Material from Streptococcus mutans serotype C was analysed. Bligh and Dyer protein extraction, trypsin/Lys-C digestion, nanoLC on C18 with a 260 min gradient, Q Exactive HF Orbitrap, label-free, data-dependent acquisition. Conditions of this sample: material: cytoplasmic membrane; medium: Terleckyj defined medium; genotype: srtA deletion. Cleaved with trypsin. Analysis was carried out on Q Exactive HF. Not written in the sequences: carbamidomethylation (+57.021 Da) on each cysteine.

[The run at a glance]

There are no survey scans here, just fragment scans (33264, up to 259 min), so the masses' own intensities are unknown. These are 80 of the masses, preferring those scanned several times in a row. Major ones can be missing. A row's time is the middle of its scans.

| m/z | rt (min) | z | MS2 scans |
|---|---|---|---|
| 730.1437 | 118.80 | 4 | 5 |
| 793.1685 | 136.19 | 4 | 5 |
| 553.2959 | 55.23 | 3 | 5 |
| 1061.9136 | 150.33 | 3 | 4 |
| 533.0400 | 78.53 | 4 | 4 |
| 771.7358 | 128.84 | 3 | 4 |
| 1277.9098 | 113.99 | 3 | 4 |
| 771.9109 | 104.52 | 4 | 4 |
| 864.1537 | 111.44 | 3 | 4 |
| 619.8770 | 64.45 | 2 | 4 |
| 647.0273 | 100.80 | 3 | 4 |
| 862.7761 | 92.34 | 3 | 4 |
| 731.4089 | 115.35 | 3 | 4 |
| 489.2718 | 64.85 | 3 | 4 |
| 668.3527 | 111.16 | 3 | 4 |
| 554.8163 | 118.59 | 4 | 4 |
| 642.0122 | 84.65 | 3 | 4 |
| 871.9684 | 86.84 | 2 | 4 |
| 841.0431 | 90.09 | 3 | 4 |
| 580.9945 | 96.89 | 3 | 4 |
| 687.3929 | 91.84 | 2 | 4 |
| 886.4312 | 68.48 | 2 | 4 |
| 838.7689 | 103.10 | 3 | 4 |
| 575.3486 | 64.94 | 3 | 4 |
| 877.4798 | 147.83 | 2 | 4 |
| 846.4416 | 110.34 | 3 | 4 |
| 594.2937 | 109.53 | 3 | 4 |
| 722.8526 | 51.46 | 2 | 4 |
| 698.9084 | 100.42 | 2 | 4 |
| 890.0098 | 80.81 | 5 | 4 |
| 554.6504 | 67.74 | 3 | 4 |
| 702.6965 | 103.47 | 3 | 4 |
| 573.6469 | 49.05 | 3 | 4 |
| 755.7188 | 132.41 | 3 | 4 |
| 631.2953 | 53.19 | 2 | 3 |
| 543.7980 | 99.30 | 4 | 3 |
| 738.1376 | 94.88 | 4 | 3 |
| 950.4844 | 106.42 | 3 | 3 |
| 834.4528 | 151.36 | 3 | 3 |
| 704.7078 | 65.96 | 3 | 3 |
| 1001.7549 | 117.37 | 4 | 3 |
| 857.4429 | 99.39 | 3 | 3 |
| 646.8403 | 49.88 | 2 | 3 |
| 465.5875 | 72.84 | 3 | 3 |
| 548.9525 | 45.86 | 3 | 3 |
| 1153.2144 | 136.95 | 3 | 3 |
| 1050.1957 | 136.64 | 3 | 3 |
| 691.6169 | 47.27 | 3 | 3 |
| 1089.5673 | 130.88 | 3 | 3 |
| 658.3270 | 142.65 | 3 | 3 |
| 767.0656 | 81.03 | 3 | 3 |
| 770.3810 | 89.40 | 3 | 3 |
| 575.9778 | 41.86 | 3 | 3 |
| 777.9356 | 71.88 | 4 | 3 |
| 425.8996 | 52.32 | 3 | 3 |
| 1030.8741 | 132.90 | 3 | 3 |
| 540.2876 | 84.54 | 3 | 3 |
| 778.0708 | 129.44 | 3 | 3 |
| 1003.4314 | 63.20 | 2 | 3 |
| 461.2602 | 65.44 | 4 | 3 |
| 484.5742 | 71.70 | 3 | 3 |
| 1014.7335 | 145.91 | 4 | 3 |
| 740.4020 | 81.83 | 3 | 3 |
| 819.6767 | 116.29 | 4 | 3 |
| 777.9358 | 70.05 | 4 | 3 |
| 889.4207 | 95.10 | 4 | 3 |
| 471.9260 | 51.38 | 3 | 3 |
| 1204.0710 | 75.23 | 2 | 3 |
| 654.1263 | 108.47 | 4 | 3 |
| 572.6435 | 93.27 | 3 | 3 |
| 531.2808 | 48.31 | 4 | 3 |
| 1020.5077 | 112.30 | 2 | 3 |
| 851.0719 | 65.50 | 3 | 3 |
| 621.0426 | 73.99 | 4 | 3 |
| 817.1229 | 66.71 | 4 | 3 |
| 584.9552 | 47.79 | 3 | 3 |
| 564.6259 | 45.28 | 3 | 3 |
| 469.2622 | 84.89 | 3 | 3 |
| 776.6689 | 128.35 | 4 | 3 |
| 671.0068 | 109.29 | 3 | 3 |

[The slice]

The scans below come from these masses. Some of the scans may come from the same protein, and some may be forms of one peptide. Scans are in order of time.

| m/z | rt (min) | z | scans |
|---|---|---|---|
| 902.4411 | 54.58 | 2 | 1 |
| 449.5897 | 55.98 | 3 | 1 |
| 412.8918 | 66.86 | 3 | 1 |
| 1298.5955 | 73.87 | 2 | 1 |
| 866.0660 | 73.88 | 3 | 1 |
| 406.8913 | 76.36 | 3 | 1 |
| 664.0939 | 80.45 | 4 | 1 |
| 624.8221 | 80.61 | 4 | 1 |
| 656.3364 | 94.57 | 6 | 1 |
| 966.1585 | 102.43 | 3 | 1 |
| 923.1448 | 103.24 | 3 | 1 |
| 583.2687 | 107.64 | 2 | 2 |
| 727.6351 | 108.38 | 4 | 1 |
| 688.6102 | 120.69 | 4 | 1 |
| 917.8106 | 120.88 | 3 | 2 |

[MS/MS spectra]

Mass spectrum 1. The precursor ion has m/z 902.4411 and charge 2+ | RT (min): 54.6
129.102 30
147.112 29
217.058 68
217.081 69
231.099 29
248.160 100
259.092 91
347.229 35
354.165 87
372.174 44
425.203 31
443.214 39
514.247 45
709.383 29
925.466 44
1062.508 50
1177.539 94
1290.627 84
What it could be:
1) EELAAIDHSEAGSFVTK (prob. 99%)
From: Dihydroorotate dehydrogenase (pyrD, Q8DVA1)
What each peak is: {"129.102": "y1-H2O", "147.112": "y1", "217.081": "SE internal", "231.099": "a2", "248.160": "y2", "259.092": "b2", "347.229": "y3", "354.165": "b3-H2O", "372.174": "b3", "425.203": "b4-H2O", "443.214": "b4", "514.247": "b5", "709.383": "y7", "925.466": "y9", "1062.508": "y10", "1177.539": "y11", "1290.627": "y12"}

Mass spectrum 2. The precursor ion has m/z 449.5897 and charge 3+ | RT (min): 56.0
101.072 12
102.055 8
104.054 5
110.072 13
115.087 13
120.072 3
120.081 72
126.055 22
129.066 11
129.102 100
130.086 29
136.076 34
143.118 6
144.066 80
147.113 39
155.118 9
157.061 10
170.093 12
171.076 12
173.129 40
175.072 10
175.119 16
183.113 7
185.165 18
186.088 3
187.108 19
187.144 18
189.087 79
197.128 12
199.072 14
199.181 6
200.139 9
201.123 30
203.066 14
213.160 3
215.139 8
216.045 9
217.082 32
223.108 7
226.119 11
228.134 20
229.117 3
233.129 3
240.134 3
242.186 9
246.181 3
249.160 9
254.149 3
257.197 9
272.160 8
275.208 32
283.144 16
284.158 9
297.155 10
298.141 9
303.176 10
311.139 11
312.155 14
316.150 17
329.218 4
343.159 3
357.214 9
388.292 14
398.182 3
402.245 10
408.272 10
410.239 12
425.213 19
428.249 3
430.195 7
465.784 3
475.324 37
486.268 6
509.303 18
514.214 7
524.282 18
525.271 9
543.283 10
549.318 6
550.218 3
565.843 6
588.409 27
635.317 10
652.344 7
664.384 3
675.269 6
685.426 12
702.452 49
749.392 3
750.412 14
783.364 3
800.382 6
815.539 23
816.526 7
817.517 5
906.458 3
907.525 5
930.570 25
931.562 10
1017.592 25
What it could be:
1) DTLSDINLSIKK (prob. 99%)
From: Peptide cleavage/export ABC transporter (IGS65_006450, A0AAX1K0V4)
What each peak is: {"129.102": "y1-H2O", "130.086": "y1-NH3", "147.113": "y1", "189.087": "a2", "199.072": "b2-H2O", "217.082": "b2", "257.197": "y2-H2O", "275.208": "y2", "298.141": "LSD-H2O internal", "312.155": "b3-H2O", "316.150": "LSD internal", "329.218": "SIK internal", "343.159": "DIN internal", "388.292": "y3", "408.272": "y7^2+", "428.249": "INLS internal", "430.195": "SDIN internal", "465.784": "y8^2+", "475.324": "y4", "509.303": "y9^2+", "514.214": "b5-H2O", "565.843": "y10^2+", "588.409": "y5", "685.426": "y6-NH3", "702.452": "y6", "815.539": "y7", "930.570": "y8", "1017.592": "y9"}

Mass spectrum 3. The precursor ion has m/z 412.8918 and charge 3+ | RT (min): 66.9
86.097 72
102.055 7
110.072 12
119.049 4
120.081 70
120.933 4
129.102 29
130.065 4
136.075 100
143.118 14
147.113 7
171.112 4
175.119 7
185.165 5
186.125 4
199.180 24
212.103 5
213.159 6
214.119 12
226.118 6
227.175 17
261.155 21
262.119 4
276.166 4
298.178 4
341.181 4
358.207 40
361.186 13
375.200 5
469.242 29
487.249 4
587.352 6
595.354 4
What it could be:
1) LIVNFYEPNK (prob. 99%)
From: Peptide cleavage/export ABC transporter (IGS65_006450, A0AAX1K0V4)
What each peak is: {"86.097": "imm. L/I", "102.055": "imm. E", "120.081": "imm. F", "129.102": "y1-H2O", "136.075": "imm. Y", "147.113": "y1", "185.165": "IV-CO internal", "186.125": "VN-CO internal", "199.180": "a2", "212.103": "PN internal", "213.159": "IV internal", "214.119": "VN internal", "227.175": "b2", "261.155": "y2", "262.119": "NF internal", "341.181": "y3-NH3", "358.207": "y3", "361.186": "VNF internal", "469.242": "y4-H2O", "487.249": "y4", "587.352": "b5"}

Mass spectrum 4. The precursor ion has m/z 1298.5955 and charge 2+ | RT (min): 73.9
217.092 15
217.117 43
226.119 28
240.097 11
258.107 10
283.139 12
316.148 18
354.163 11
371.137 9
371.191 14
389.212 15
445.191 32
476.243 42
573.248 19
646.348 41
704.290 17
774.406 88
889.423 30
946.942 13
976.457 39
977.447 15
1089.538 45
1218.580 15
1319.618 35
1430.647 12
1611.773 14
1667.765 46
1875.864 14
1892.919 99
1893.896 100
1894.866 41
What it could be:
1) SDIEQMPQGYQTELSDGAGISGGQK (prob. 99%)
From: Peptide cleavage/export ABC transporter (IGS65_006450, A0AAX1K0V4)
What each peak is: {"226.119": "PQ internal", "240.097": "EQ-H2O internal", "258.107": "EQ internal", "283.139": "PQG internal", "316.148": "b3", "371.191": "IEQ internal", "389.212": "y4", "445.191": "b4", "476.243": "y5", "573.248": "b5", "646.348": "y7", "704.290": "b6", "774.406": "y9", "889.423": "y10", "946.942": "y19^2+", "976.457": "y11", "1089.538": "y12", "1218.580": "y13", "1319.618": "y14", "1430.647": "y15-NH3", "1667.765": "y17", "1875.864": "y19-NH3", "1892.919": "y19"}

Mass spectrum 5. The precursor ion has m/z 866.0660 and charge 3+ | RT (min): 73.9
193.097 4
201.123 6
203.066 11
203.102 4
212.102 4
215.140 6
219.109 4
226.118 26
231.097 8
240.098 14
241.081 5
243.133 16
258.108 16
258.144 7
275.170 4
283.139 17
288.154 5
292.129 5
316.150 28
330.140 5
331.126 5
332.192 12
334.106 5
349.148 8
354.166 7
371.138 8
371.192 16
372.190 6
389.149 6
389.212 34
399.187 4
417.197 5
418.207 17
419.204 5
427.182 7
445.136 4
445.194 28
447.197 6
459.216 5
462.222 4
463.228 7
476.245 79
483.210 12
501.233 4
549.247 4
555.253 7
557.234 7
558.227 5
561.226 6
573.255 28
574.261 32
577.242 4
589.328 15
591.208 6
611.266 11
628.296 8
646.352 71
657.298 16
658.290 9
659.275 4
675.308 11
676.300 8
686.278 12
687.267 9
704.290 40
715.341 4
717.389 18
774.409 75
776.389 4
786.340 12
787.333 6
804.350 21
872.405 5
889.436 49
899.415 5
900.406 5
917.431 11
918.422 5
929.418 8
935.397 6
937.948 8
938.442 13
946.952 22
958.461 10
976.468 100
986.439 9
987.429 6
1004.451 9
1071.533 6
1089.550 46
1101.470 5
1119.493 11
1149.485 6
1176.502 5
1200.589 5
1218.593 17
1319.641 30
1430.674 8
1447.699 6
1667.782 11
The same neutral mass as scan 4, in a different charge state and at about the same time. The peaks in common include scan 4's y9, y10, y11, y12, y13, y14, y17 and y19^2+.
What it could be:
1) SDIEQMPQGYQTELSDGAGISGGQK (prob. 99%)
From: Peptide cleavage/export ABC transporter (IGS65_006450, A0AAX1K0V4)
What each peak is: {"201.123": "LS internal", "203.066": "b2", "203.102": "TE-CO internal", "215.140": "IE-CO internal", "226.118": "PQ internal", "231.097": "TE internal", "240.098": "EQ-H2O internal", "243.133": "IE internal", "258.108": "EQ internal", "258.144": "y2-NH3", "275.170": "y2", "283.139": "PQG internal", "288.154": "a3", "292.129": "YQ internal", "316.150": "b3", "330.140": "SGGQ internal", "331.126": "SDGA internal", "332.192": "y3", "349.148": "QGY internal", "371.138": "EQM-H2O internal", "371.192": "IEQ internal", "372.190": "y4-NH3", "389.149": "EQM internal", "389.212": "y4", "417.197": "a4", "427.182": "b4-H2O", "445.194": "b4", "459.216": "y5-NH3", "476.245": "y5", "573.255": "b5", "574.261": "PQGYQ internal", "589.328": "y6", "646.352": "y7", "675.308": "PQGYQT internal", "676.300": "a6", "686.278": "b6-H2O", "687.267": "b6-NH3", "704.290": "b6", "715.341": "y15-H2O^2+", "717.389": "y8", "774.409": "y9", "872.405": "y10-NH3", "889.436": "y10", "937.948": "y19-H2O^2+", "938.442": "y19-NH3^2+", "946.952": "y19^2+", "958.461": "y11-H2O", "976.468": "y11", "1071.533": "y12-H2O", "1089.550": "y12", "1149.485": "b10", "1200.589": "y13-H2O", "1218.593": "y13", "1319.641": "y14", "1430.674": "y15-NH3", "1447.699": "y15", "1667.782": "y17"}

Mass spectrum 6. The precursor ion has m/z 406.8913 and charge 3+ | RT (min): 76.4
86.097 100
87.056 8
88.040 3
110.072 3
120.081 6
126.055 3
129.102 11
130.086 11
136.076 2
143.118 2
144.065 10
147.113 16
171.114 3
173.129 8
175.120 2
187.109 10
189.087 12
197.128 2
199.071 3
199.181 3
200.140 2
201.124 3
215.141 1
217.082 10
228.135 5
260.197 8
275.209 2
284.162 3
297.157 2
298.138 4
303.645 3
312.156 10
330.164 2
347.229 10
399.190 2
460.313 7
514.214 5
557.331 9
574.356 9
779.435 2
Relative to scan 2, the neutral mass is about 128.10 Da lighter. Recurring here: that scan's b2 and y1. Moved by the same mass: that scan's y3 to 260.197 (y2 here), y4 to 347.229 (y3 here), y5 to 460.313 (y4 here), y6 to 574.356 (y5 here).
What it could be:
1) DTLSDINLSIK (prob. 99%)
From: Peptide cleavage/export ABC transporter (IGS65_006450, A0AAX1K0V4)
What each peak is: {"86.097": "imm. L/I", "87.056": "imm. N", "88.040": "a1", "129.102": "y1-H2O", "130.086": "y1-NH3", "147.113": "y1", "173.129": "LS-CO internal", "189.087": "a2", "197.128": "TL-H2O internal", "199.071": "b2-H2O", "200.140": "IN-CO internal", "201.124": "LS internal", "215.141": "TL internal", "217.082": "b2", "228.135": "IN internal", "260.197": "y2", "312.156": "b3-H2O", "330.164": "b3", "347.229": "y3", "399.190": "b4-H2O", "460.313": "y4", "514.214": "b5-H2O", "557.331": "y5-NH3", "574.356": "y5"}

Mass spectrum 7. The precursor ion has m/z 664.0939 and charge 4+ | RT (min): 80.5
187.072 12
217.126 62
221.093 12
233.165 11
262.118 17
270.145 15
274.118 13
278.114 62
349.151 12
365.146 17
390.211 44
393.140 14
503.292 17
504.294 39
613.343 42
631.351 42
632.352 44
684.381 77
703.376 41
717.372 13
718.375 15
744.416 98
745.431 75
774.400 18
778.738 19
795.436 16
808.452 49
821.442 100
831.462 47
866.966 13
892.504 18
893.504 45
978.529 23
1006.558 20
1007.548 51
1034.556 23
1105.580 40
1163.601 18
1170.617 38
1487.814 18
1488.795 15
What it could be:
1) N(deam)GFGGIGGDYVKPTALANVHAFYKR (prob. 70%)
2) NGFGGIGGDYVKPTALANVHAFYKR isolated at M+1 (prob. 20%)
From: Dihydroorotate dehydrogenase (pyrD, Q8DVA1)
What each peak is for the leading candidate: {"262.118": "GFG internal", "270.145": "PTA internal", "393.140": "GGDY internal", "613.343": "y4", "684.381": "y5", "744.416": "y13^2+", "778.738": "y22^3+", "808.452": "y14^2+", "821.442": "y6", "1034.556": "y8", "1105.580": "y9", "1487.814": "y13"}

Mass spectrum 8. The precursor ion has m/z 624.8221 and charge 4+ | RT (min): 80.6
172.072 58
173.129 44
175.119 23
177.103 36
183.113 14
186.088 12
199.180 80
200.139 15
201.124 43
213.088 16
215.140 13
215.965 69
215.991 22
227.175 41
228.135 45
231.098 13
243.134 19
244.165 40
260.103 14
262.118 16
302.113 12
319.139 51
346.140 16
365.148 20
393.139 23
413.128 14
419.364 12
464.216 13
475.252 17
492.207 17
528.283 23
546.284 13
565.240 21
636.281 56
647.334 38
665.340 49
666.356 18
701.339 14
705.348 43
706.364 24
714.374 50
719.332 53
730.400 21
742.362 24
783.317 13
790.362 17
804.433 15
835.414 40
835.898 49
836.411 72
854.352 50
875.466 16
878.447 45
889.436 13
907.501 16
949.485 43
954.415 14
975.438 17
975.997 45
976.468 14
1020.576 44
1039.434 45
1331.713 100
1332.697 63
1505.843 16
What it could be:
1) NGFGGIGGDYVKPTALANVHAFYK (prob. 90%)
From: Dihydroorotate dehydrogenase (pyrD, Q8DVA1)
What each peak is: {"172.072": "b2", "228.135": "GGI internal", "262.118": "GFG internal", "302.113": "b3-NH3", "319.139": "b3", "393.139": "GGDY internal", "475.252": "y8^2+", "528.283": "y4", "665.340": "y5", "666.356": "y12^2+", "730.400": "y13^2+", "878.447": "y7", "949.485": "y8", "975.997": "y18^2+", "976.468": "b20-NH3^2+", "1331.713": "y12"}

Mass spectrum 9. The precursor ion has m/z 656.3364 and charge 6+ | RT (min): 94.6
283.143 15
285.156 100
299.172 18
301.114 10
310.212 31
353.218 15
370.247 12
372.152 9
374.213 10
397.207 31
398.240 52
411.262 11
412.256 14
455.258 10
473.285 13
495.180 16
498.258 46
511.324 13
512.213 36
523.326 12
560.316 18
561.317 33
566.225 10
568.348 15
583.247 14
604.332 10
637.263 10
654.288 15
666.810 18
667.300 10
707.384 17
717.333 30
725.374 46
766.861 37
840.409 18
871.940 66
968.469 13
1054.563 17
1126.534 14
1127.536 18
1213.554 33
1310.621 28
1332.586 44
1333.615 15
What it could be: none found

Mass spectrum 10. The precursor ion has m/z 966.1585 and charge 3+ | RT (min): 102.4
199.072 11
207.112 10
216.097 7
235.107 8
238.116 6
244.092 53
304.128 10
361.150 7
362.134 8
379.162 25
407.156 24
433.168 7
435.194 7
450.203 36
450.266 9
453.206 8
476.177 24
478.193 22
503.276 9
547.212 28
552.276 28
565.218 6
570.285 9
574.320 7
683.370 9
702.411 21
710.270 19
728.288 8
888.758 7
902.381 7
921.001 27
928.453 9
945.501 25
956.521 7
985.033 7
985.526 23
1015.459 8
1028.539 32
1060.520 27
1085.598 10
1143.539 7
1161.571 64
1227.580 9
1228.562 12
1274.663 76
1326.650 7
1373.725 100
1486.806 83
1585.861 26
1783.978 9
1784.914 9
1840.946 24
What it could be:
1) N(deam)GAYASYLSGAGPTVIVLTDQDKADQIK (prob. 98%)
From: Homoserine kinase (thrB, Q8DUG4)
What each peak is: {"207.112": "AY-CO internal", "216.097": "a3", "235.107": "AY internal", "244.092": "b3", "379.162": "a4", "407.156": "b4", "478.193": "b5", "503.276": "y4", "547.212": "b6-H2O", "565.218": "b6", "574.320": "y5", "702.411": "y6", "710.270": "b7-H2O", "728.288": "b7", "921.001": "y17^2+", "945.501": "y8", "956.521": "y18^2+", "985.033": "y19^2+", "1028.539": "y20^2+", "1060.520": "y9", "1161.571": "y10", "1274.663": "y11", "1373.725": "y12", "1486.806": "y13", "1585.861": "y14", "1783.978": "y16"}

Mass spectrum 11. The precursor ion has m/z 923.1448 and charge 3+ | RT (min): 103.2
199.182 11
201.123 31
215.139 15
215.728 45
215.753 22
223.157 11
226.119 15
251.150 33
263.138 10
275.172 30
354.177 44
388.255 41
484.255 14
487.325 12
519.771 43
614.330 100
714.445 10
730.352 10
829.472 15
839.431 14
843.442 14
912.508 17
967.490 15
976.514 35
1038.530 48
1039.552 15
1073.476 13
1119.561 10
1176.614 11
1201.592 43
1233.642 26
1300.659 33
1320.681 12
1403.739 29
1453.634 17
What it could be:
1) HISYLPQQAYVFSGSIM(ox)DNLVLGAK (prob. 99%)
From: Peptide cleavage/export ABC transporter (IGS65_006450, A0AAX1K0V4)
What each peak is: {"201.123": "y2-NH3", "223.157": "a2", "226.119": "PQ internal", "251.150": "b2", "263.138": "YV internal", "275.172": "y3", "354.177": "PQQ internal", "388.255": "y4", "484.255": "b8^2+", "487.325": "y5", "519.771": "b9^2+", "614.330": "b5", "714.445": "y7", "829.472": "y8", "839.431": "b7", "912.508": "y9-CH4SO", "967.490": "b8", "976.514": "y9", "1038.530": "b9", "1176.614": "y11", "1201.592": "b10", "1233.642": "y12", "1300.659": "b11", "1320.681": "y13", "1403.739": "y14-CH4SO"}

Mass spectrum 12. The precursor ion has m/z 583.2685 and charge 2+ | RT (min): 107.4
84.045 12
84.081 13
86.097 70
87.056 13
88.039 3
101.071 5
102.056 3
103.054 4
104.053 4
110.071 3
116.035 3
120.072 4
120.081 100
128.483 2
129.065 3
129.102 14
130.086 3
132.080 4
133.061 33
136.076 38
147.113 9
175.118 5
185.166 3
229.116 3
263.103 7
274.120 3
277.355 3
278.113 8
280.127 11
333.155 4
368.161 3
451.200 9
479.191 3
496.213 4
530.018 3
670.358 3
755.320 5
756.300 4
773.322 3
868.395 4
What it could be:
1) QGFYYNLFN (prob. 99%)
From: Peptide cleavage/export ABC transporter (IGS65_006450, A0AAX1K0V4)
What each peak is: {"84.045": "imm. Q-NH3", "86.097": "imm. L/I", "87.056": "imm. N", "101.071": "a1", "116.035": "y1-NH3", "120.081": "imm. F", "133.061": "y1", "136.076": "imm. Y", "263.103": "y2-NH3", "278.113": "YN internal", "280.127": "y2", "333.155": "b3", "368.161": "GFY internal", "479.191": "b4-NH3", "496.213": "b4", "755.320": "b6-H2O", "756.300": "b6-NH3", "773.322": "b6", "868.395": "b7-H2O"}

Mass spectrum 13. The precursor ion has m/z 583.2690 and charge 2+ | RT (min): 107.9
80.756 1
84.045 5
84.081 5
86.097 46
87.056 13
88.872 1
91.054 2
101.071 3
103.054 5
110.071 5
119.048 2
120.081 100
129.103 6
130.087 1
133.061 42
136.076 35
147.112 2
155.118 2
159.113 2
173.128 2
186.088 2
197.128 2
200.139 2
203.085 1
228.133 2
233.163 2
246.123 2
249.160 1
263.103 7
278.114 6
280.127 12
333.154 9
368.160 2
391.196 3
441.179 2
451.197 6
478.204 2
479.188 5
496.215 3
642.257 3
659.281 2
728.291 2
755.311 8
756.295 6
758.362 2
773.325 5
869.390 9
The same precursor as scan 12. Recurring here: that scan's b3, b4, b6, y1 and y2.
What it could be:
1) QGFYYNLFN (prob. 99%)
From: Peptide cleavage/export ABC transporter (IGS65_006450, A0AAX1K0V4)
What each peak is: {"84.045": "imm. Q-NH3", "86.097": "imm. L/I", "87.056": "imm. N", "101.071": "a1", "120.081": "imm. F", "133.061": "y1", "136.076": "imm. Y", "186.088": "b2", "200.139": "NL-CO internal", "228.133": "NL internal", "263.103": "y2-NH3", "278.114": "YN internal", "280.127": "y2", "333.154": "b3", "368.160": "GFY internal", "391.196": "YNL internal", "441.179": "YYN internal", "478.204": "b4-H2O", "479.188": "b4-NH3", "496.215": "b4", "642.257": "b5-NH3", "659.281": "b5", "755.311": "b6-H2O", "756.295": "b6-NH3", "773.325": "b6", "869.390": "b7-NH3"}

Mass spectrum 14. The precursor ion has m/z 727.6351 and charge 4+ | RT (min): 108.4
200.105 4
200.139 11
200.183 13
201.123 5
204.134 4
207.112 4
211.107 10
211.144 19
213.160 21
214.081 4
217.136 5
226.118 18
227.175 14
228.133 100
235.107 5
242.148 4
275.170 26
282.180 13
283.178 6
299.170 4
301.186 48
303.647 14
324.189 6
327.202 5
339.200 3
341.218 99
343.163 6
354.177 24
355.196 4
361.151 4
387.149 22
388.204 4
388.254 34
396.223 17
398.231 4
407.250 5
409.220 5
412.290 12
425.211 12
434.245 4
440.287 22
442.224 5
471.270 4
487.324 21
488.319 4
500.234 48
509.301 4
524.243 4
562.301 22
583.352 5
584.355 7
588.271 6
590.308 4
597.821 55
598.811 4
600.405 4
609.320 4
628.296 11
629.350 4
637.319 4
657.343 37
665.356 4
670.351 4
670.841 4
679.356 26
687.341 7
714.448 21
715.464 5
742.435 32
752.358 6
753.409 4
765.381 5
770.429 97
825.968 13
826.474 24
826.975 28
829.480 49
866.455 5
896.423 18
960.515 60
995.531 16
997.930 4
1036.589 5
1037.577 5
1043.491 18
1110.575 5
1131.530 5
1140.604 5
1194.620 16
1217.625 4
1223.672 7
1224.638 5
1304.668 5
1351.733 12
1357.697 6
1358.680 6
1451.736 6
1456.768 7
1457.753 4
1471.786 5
Compared with scan 11, the neutral mass is about 140.10 Da heavier. The peaks in common include scan 11's y3, y4, y5, y7 and y8.
What it could be:
1) RHISYLPQQAYVFSGSIMDNLVLGAK (prob. 99%)
From: Peptide cleavage/export ABC transporter (IGS65_006450, A0AAX1K0V4)
What each peak is: {"200.139": "y2-H2O", "201.123": "y2-NH3", "242.148": "LGA internal", "275.170": "y3", "327.202": "NLV internal", "339.200": "LPQ internal", "341.218": "VLGA internal", "343.163": "DNL internal", "354.177": "PQQ internal", "388.254": "y4", "407.250": "b3", "425.211": "PQQA internal", "434.245": "b7^2+", "440.287": "NLVL internal", "487.324": "y5", "562.301": "b9^2+", "597.821": "b10^2+", "600.405": "y6", "629.350": "a5", "657.343": "b5", "670.351": "b11-H2O^2+", "670.841": "b11-NH3^2+", "679.356": "b11^2+", "687.341": "PQQAYV internal", "714.448": "y7", "742.435": "a6", "753.409": "b6-NH3", "770.429": "b6", "829.480": "y8", "960.515": "y9", "995.531": "b8", "1194.620": "b10", "1304.668": "y13", "1357.697": "b11", "1451.736": "y14", "1456.768": "b12"}

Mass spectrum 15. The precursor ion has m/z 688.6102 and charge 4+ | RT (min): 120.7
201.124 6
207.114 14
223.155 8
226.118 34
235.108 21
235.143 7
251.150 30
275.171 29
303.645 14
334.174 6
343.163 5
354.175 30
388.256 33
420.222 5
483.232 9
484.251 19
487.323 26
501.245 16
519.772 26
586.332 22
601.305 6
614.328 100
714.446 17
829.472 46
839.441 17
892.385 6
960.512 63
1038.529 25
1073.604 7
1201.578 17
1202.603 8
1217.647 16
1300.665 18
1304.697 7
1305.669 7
Compared with scan 11, the neutral mass is about 16.00 Da lighter. The peaks in common include that scan's b9^2+, b10, b11, y3, y4, y5, y7 and y8. Shifted by that mass: scan 11's y9 to 960.512, y12 to 1217.647, y13 to 1304.697.
What it could be:
1) HISYLPQQAYVFSGSIMDNLVLGAK (prob. 99%)
From: Peptide cleavage/export ABC transporter (IGS65_006450, A0AAX1K0V4)
What each peak is: {"201.124": "y2-NH3", "207.114": "AY-CO internal", "223.155": "a2", "226.118": "PQ internal", "235.108": "AY internal", "251.150": "b2", "275.171": "y3", "334.174": "AYV internal", "343.163": "DNL internal", "354.175": "PQQ internal", "388.256": "y4", "420.222": "b7^2+", "483.232": "b4-H2O", "484.251": "b8^2+", "487.323": "y5", "501.245": "b4", "519.772": "b9^2+", "586.332": "a5", "601.305": "b10^2+", "614.328": "b5", "714.446": "y7", "829.472": "y8", "839.441": "b7", "960.512": "y9", "1038.529": "b9", "1073.604": "y10", "1201.578": "b10", "1217.647": "y12", "1300.665": "b11", "1304.697": "y13"}

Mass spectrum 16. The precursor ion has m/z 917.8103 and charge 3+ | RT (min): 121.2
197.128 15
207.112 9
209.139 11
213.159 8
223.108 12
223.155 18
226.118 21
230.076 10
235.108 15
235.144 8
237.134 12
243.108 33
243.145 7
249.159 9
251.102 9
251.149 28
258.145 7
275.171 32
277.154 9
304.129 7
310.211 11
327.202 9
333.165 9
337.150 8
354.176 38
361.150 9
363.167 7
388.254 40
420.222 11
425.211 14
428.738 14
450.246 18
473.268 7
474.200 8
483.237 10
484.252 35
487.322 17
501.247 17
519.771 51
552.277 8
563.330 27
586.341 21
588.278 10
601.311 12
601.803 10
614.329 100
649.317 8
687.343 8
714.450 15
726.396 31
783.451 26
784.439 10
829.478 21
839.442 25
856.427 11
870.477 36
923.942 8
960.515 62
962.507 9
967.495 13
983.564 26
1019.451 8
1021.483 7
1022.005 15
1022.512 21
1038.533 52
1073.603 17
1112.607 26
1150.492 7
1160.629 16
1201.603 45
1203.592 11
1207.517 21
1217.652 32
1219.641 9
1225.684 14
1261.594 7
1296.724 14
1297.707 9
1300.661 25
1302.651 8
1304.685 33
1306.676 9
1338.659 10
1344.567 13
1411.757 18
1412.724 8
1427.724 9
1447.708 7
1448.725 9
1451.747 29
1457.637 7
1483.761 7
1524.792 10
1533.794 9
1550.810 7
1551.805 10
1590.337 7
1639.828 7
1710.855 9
Same neutral mass as scan 15, at another charge. Shared peaks include scan 15's y4, y5, y7, y8, y9, y10, y12 and y13.
What it could be:
1) HISYLPQQAYVFSGSIMDNLVLGAK (prob. 99%)
From: Peptide cleavage/export ABC transporter (IGS65_006450, A0AAX1K0V4)
What each peak is: {"207.112": "AY-CO internal", "213.159": "LV internal", "223.108": "SY-CO internal", "223.155": "a2", "226.118": "PQ internal", "230.076": "DN internal", "235.108": "AY internal", "249.159": "YL-CO internal", "251.102": "SY internal", "251.149": "b2", "258.145": "y3-NH3", "275.171": "y3", "277.154": "YL internal", "327.202": "NLV internal", "354.176": "PQQ internal", "363.167": "QAY internal", "388.254": "y4", "420.222": "b7^2+", "425.211": "PQQA internal", "474.200": "IMDN internal", "483.237": "b4-H2O", "484.252": "b8^2+", "487.322": "y5", "501.247": "b4", "519.771": "b9^2+", "588.278": "PQQAY internal", "614.329": "b5", "687.343": "PQQAYV internal", "714.450": "y7", "829.478": "y8", "839.442": "b7", "960.515": "y9", "967.495": "b8", "1038.533": "b9", "1073.603": "y10", "1160.629": "y11", "1201.603": "b10", "1217.652": "y12", "1300.661": "b11", "1304.685": "y13", "1451.747": "y14", "1533.794": "y15-NH3", "1550.810": "y15", "1551.805": "y15 M+1"}

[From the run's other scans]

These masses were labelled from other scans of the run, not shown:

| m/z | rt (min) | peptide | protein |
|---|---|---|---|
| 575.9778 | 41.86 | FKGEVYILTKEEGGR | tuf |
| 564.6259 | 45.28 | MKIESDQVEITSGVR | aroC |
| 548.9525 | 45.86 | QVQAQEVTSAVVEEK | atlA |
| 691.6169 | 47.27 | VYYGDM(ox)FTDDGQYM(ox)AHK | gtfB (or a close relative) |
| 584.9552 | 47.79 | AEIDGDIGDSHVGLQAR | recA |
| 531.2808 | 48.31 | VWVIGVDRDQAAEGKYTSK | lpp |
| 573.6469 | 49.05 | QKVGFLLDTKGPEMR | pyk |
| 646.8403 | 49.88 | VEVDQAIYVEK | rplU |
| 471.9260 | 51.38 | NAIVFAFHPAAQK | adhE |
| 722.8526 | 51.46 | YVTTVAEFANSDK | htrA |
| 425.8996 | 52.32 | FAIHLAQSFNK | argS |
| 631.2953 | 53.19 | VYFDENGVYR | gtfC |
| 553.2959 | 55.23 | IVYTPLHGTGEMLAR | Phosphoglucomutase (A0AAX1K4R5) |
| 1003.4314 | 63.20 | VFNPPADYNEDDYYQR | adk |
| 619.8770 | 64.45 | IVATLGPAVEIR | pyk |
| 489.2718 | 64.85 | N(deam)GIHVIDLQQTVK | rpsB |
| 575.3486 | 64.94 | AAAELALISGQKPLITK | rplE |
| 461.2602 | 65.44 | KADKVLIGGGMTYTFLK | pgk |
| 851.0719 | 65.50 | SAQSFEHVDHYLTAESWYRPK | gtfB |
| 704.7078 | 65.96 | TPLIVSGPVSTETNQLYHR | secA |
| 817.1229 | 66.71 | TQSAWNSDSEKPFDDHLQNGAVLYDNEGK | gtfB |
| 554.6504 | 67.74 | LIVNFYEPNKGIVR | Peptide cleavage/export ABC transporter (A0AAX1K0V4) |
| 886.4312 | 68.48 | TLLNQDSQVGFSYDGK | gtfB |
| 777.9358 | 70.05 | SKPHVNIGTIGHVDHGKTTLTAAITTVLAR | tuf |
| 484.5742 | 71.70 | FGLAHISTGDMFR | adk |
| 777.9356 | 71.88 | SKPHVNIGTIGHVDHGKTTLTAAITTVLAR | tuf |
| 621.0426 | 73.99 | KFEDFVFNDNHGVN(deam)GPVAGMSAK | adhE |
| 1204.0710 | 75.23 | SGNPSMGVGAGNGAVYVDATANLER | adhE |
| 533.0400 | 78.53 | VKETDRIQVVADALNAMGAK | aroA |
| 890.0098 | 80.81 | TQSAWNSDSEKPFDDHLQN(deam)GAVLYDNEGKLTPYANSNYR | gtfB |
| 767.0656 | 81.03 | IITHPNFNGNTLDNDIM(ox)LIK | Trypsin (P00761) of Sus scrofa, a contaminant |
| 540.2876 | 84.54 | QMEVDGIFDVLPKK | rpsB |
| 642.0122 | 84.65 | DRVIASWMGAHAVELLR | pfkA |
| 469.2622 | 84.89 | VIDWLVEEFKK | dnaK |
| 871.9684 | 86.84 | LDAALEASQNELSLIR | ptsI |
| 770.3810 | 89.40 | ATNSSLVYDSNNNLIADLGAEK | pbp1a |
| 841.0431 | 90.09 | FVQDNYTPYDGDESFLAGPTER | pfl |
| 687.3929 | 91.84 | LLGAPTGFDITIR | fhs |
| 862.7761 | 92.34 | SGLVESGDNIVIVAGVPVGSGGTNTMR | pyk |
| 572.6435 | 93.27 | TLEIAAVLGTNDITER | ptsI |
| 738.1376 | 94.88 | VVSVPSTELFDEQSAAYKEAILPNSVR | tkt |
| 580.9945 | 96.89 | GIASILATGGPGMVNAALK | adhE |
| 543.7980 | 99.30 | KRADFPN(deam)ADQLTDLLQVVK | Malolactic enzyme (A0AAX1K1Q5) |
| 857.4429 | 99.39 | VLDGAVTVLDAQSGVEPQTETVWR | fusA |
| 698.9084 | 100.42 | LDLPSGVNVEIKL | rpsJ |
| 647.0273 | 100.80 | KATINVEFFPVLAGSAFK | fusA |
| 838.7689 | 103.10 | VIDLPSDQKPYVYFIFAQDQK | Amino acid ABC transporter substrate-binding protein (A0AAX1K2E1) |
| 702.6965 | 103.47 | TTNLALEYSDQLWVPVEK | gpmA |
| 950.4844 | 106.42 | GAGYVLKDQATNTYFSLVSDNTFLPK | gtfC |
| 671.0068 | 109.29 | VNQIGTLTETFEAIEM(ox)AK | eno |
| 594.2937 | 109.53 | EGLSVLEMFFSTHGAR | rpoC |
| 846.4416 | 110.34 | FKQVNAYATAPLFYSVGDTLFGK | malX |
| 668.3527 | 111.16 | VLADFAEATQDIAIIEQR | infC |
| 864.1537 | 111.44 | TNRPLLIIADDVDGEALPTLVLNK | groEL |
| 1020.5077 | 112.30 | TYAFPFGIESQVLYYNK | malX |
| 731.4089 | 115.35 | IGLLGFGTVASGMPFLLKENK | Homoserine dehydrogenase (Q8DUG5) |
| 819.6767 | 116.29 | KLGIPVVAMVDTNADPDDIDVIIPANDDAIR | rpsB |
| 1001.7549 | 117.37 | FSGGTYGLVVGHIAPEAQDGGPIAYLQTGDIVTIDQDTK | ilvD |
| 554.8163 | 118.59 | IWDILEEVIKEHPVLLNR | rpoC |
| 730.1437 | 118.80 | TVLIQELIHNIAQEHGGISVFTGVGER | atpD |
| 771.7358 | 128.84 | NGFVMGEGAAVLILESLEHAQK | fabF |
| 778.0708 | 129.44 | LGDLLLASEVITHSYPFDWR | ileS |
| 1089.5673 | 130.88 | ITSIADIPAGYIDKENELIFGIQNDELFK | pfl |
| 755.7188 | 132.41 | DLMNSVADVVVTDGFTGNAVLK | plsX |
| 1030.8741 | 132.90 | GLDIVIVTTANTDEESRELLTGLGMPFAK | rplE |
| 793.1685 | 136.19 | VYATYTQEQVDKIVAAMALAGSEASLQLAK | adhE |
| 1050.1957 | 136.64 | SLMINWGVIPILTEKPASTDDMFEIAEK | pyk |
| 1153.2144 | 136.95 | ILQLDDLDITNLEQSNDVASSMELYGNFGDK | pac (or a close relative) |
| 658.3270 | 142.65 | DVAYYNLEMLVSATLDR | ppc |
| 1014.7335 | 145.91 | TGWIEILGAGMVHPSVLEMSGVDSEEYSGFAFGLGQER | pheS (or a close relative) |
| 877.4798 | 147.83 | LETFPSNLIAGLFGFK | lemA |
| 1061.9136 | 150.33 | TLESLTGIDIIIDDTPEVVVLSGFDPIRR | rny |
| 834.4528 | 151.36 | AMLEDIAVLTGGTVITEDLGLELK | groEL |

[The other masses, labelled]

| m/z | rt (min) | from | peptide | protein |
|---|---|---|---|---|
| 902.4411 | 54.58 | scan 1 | EELAAIDHSEAGSFVTK | pyrD |
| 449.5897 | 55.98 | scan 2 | DTLSDINLSIKK | Peptide cleavage/export ABC transporter (A0AAX1K0V4) |
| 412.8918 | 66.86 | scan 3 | LIVNFYEPNK | Peptide cleavage/export ABC transporter (A0AAX1K0V4) |
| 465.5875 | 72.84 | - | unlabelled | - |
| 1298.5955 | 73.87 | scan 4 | SDIEQMPQGYQTELSDGAGISGGQK | Peptide cleavage/export ABC transporter (A0AAX1K0V4) |
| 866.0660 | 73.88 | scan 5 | SDIEQMPQGYQTELSDGAGISGGQK | Peptide cleavage/export ABC transporter (A0AAX1K0V4) |
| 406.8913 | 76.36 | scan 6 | DTLSDINLSIK | Peptide cleavage/export ABC transporter (A0AAX1K0V4) |
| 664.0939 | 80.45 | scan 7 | N(deam)GFGGIGGDYVKPTALANVHAFYKR (uncertain) | pyrD |
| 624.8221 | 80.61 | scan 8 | NGFGGIGGDYVKPTALANVHAFYK | pyrD |
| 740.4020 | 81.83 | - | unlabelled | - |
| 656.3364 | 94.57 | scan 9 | unlabelled | - |
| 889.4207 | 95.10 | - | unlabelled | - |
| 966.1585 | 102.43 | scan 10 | N(deam)GAYASYLSGAGPTVIVLTDQDKADQIK | thrB |
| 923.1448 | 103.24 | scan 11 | HISYLPQQAYVFSGSIM(ox)DNLVLGAK | Peptide cleavage/export ABC transporter (A0AAX1K0V4) |
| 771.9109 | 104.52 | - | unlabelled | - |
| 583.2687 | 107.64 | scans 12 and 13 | QGFYYNLFN | Peptide cleavage/export ABC transporter (A0AAX1K0V4) |
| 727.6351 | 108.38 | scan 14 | RHISYLPQQAYVFSGSIMDNLVLGAK | Peptide cleavage/export ABC transporter (A0AAX1K0V4) |
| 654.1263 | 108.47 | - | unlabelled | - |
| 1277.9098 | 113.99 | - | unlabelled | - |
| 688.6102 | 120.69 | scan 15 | HISYLPQQAYVFSGSIMDNLVLGAK | Peptide cleavage/export ABC transporter (A0AAX1K0V4) |
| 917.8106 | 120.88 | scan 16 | HISYLPQQAYVFSGSIMDNLVLGAK | Peptide cleavage/export ABC transporter (A0AAX1K0V4) |
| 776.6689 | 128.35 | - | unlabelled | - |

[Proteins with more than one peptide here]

- Scans 1, 7 and 8: 3 peptides of Dihydroorotate dehydrogenase (pyrD, Q8DVA1). These scans cover residues 29-45 and 213-237 of its 311 residues.
- Scans 2, 3, 4, 5, 6, 11, 12, 13, 14, 15 and 16: 7 peptides of Peptide cleavage/export ABC transporter (IGS65_006450, A0AAX1K0V4). These scans cover residues 542-553, 573-582, 602-627, 646-670 and 752-760 of its 760 residues.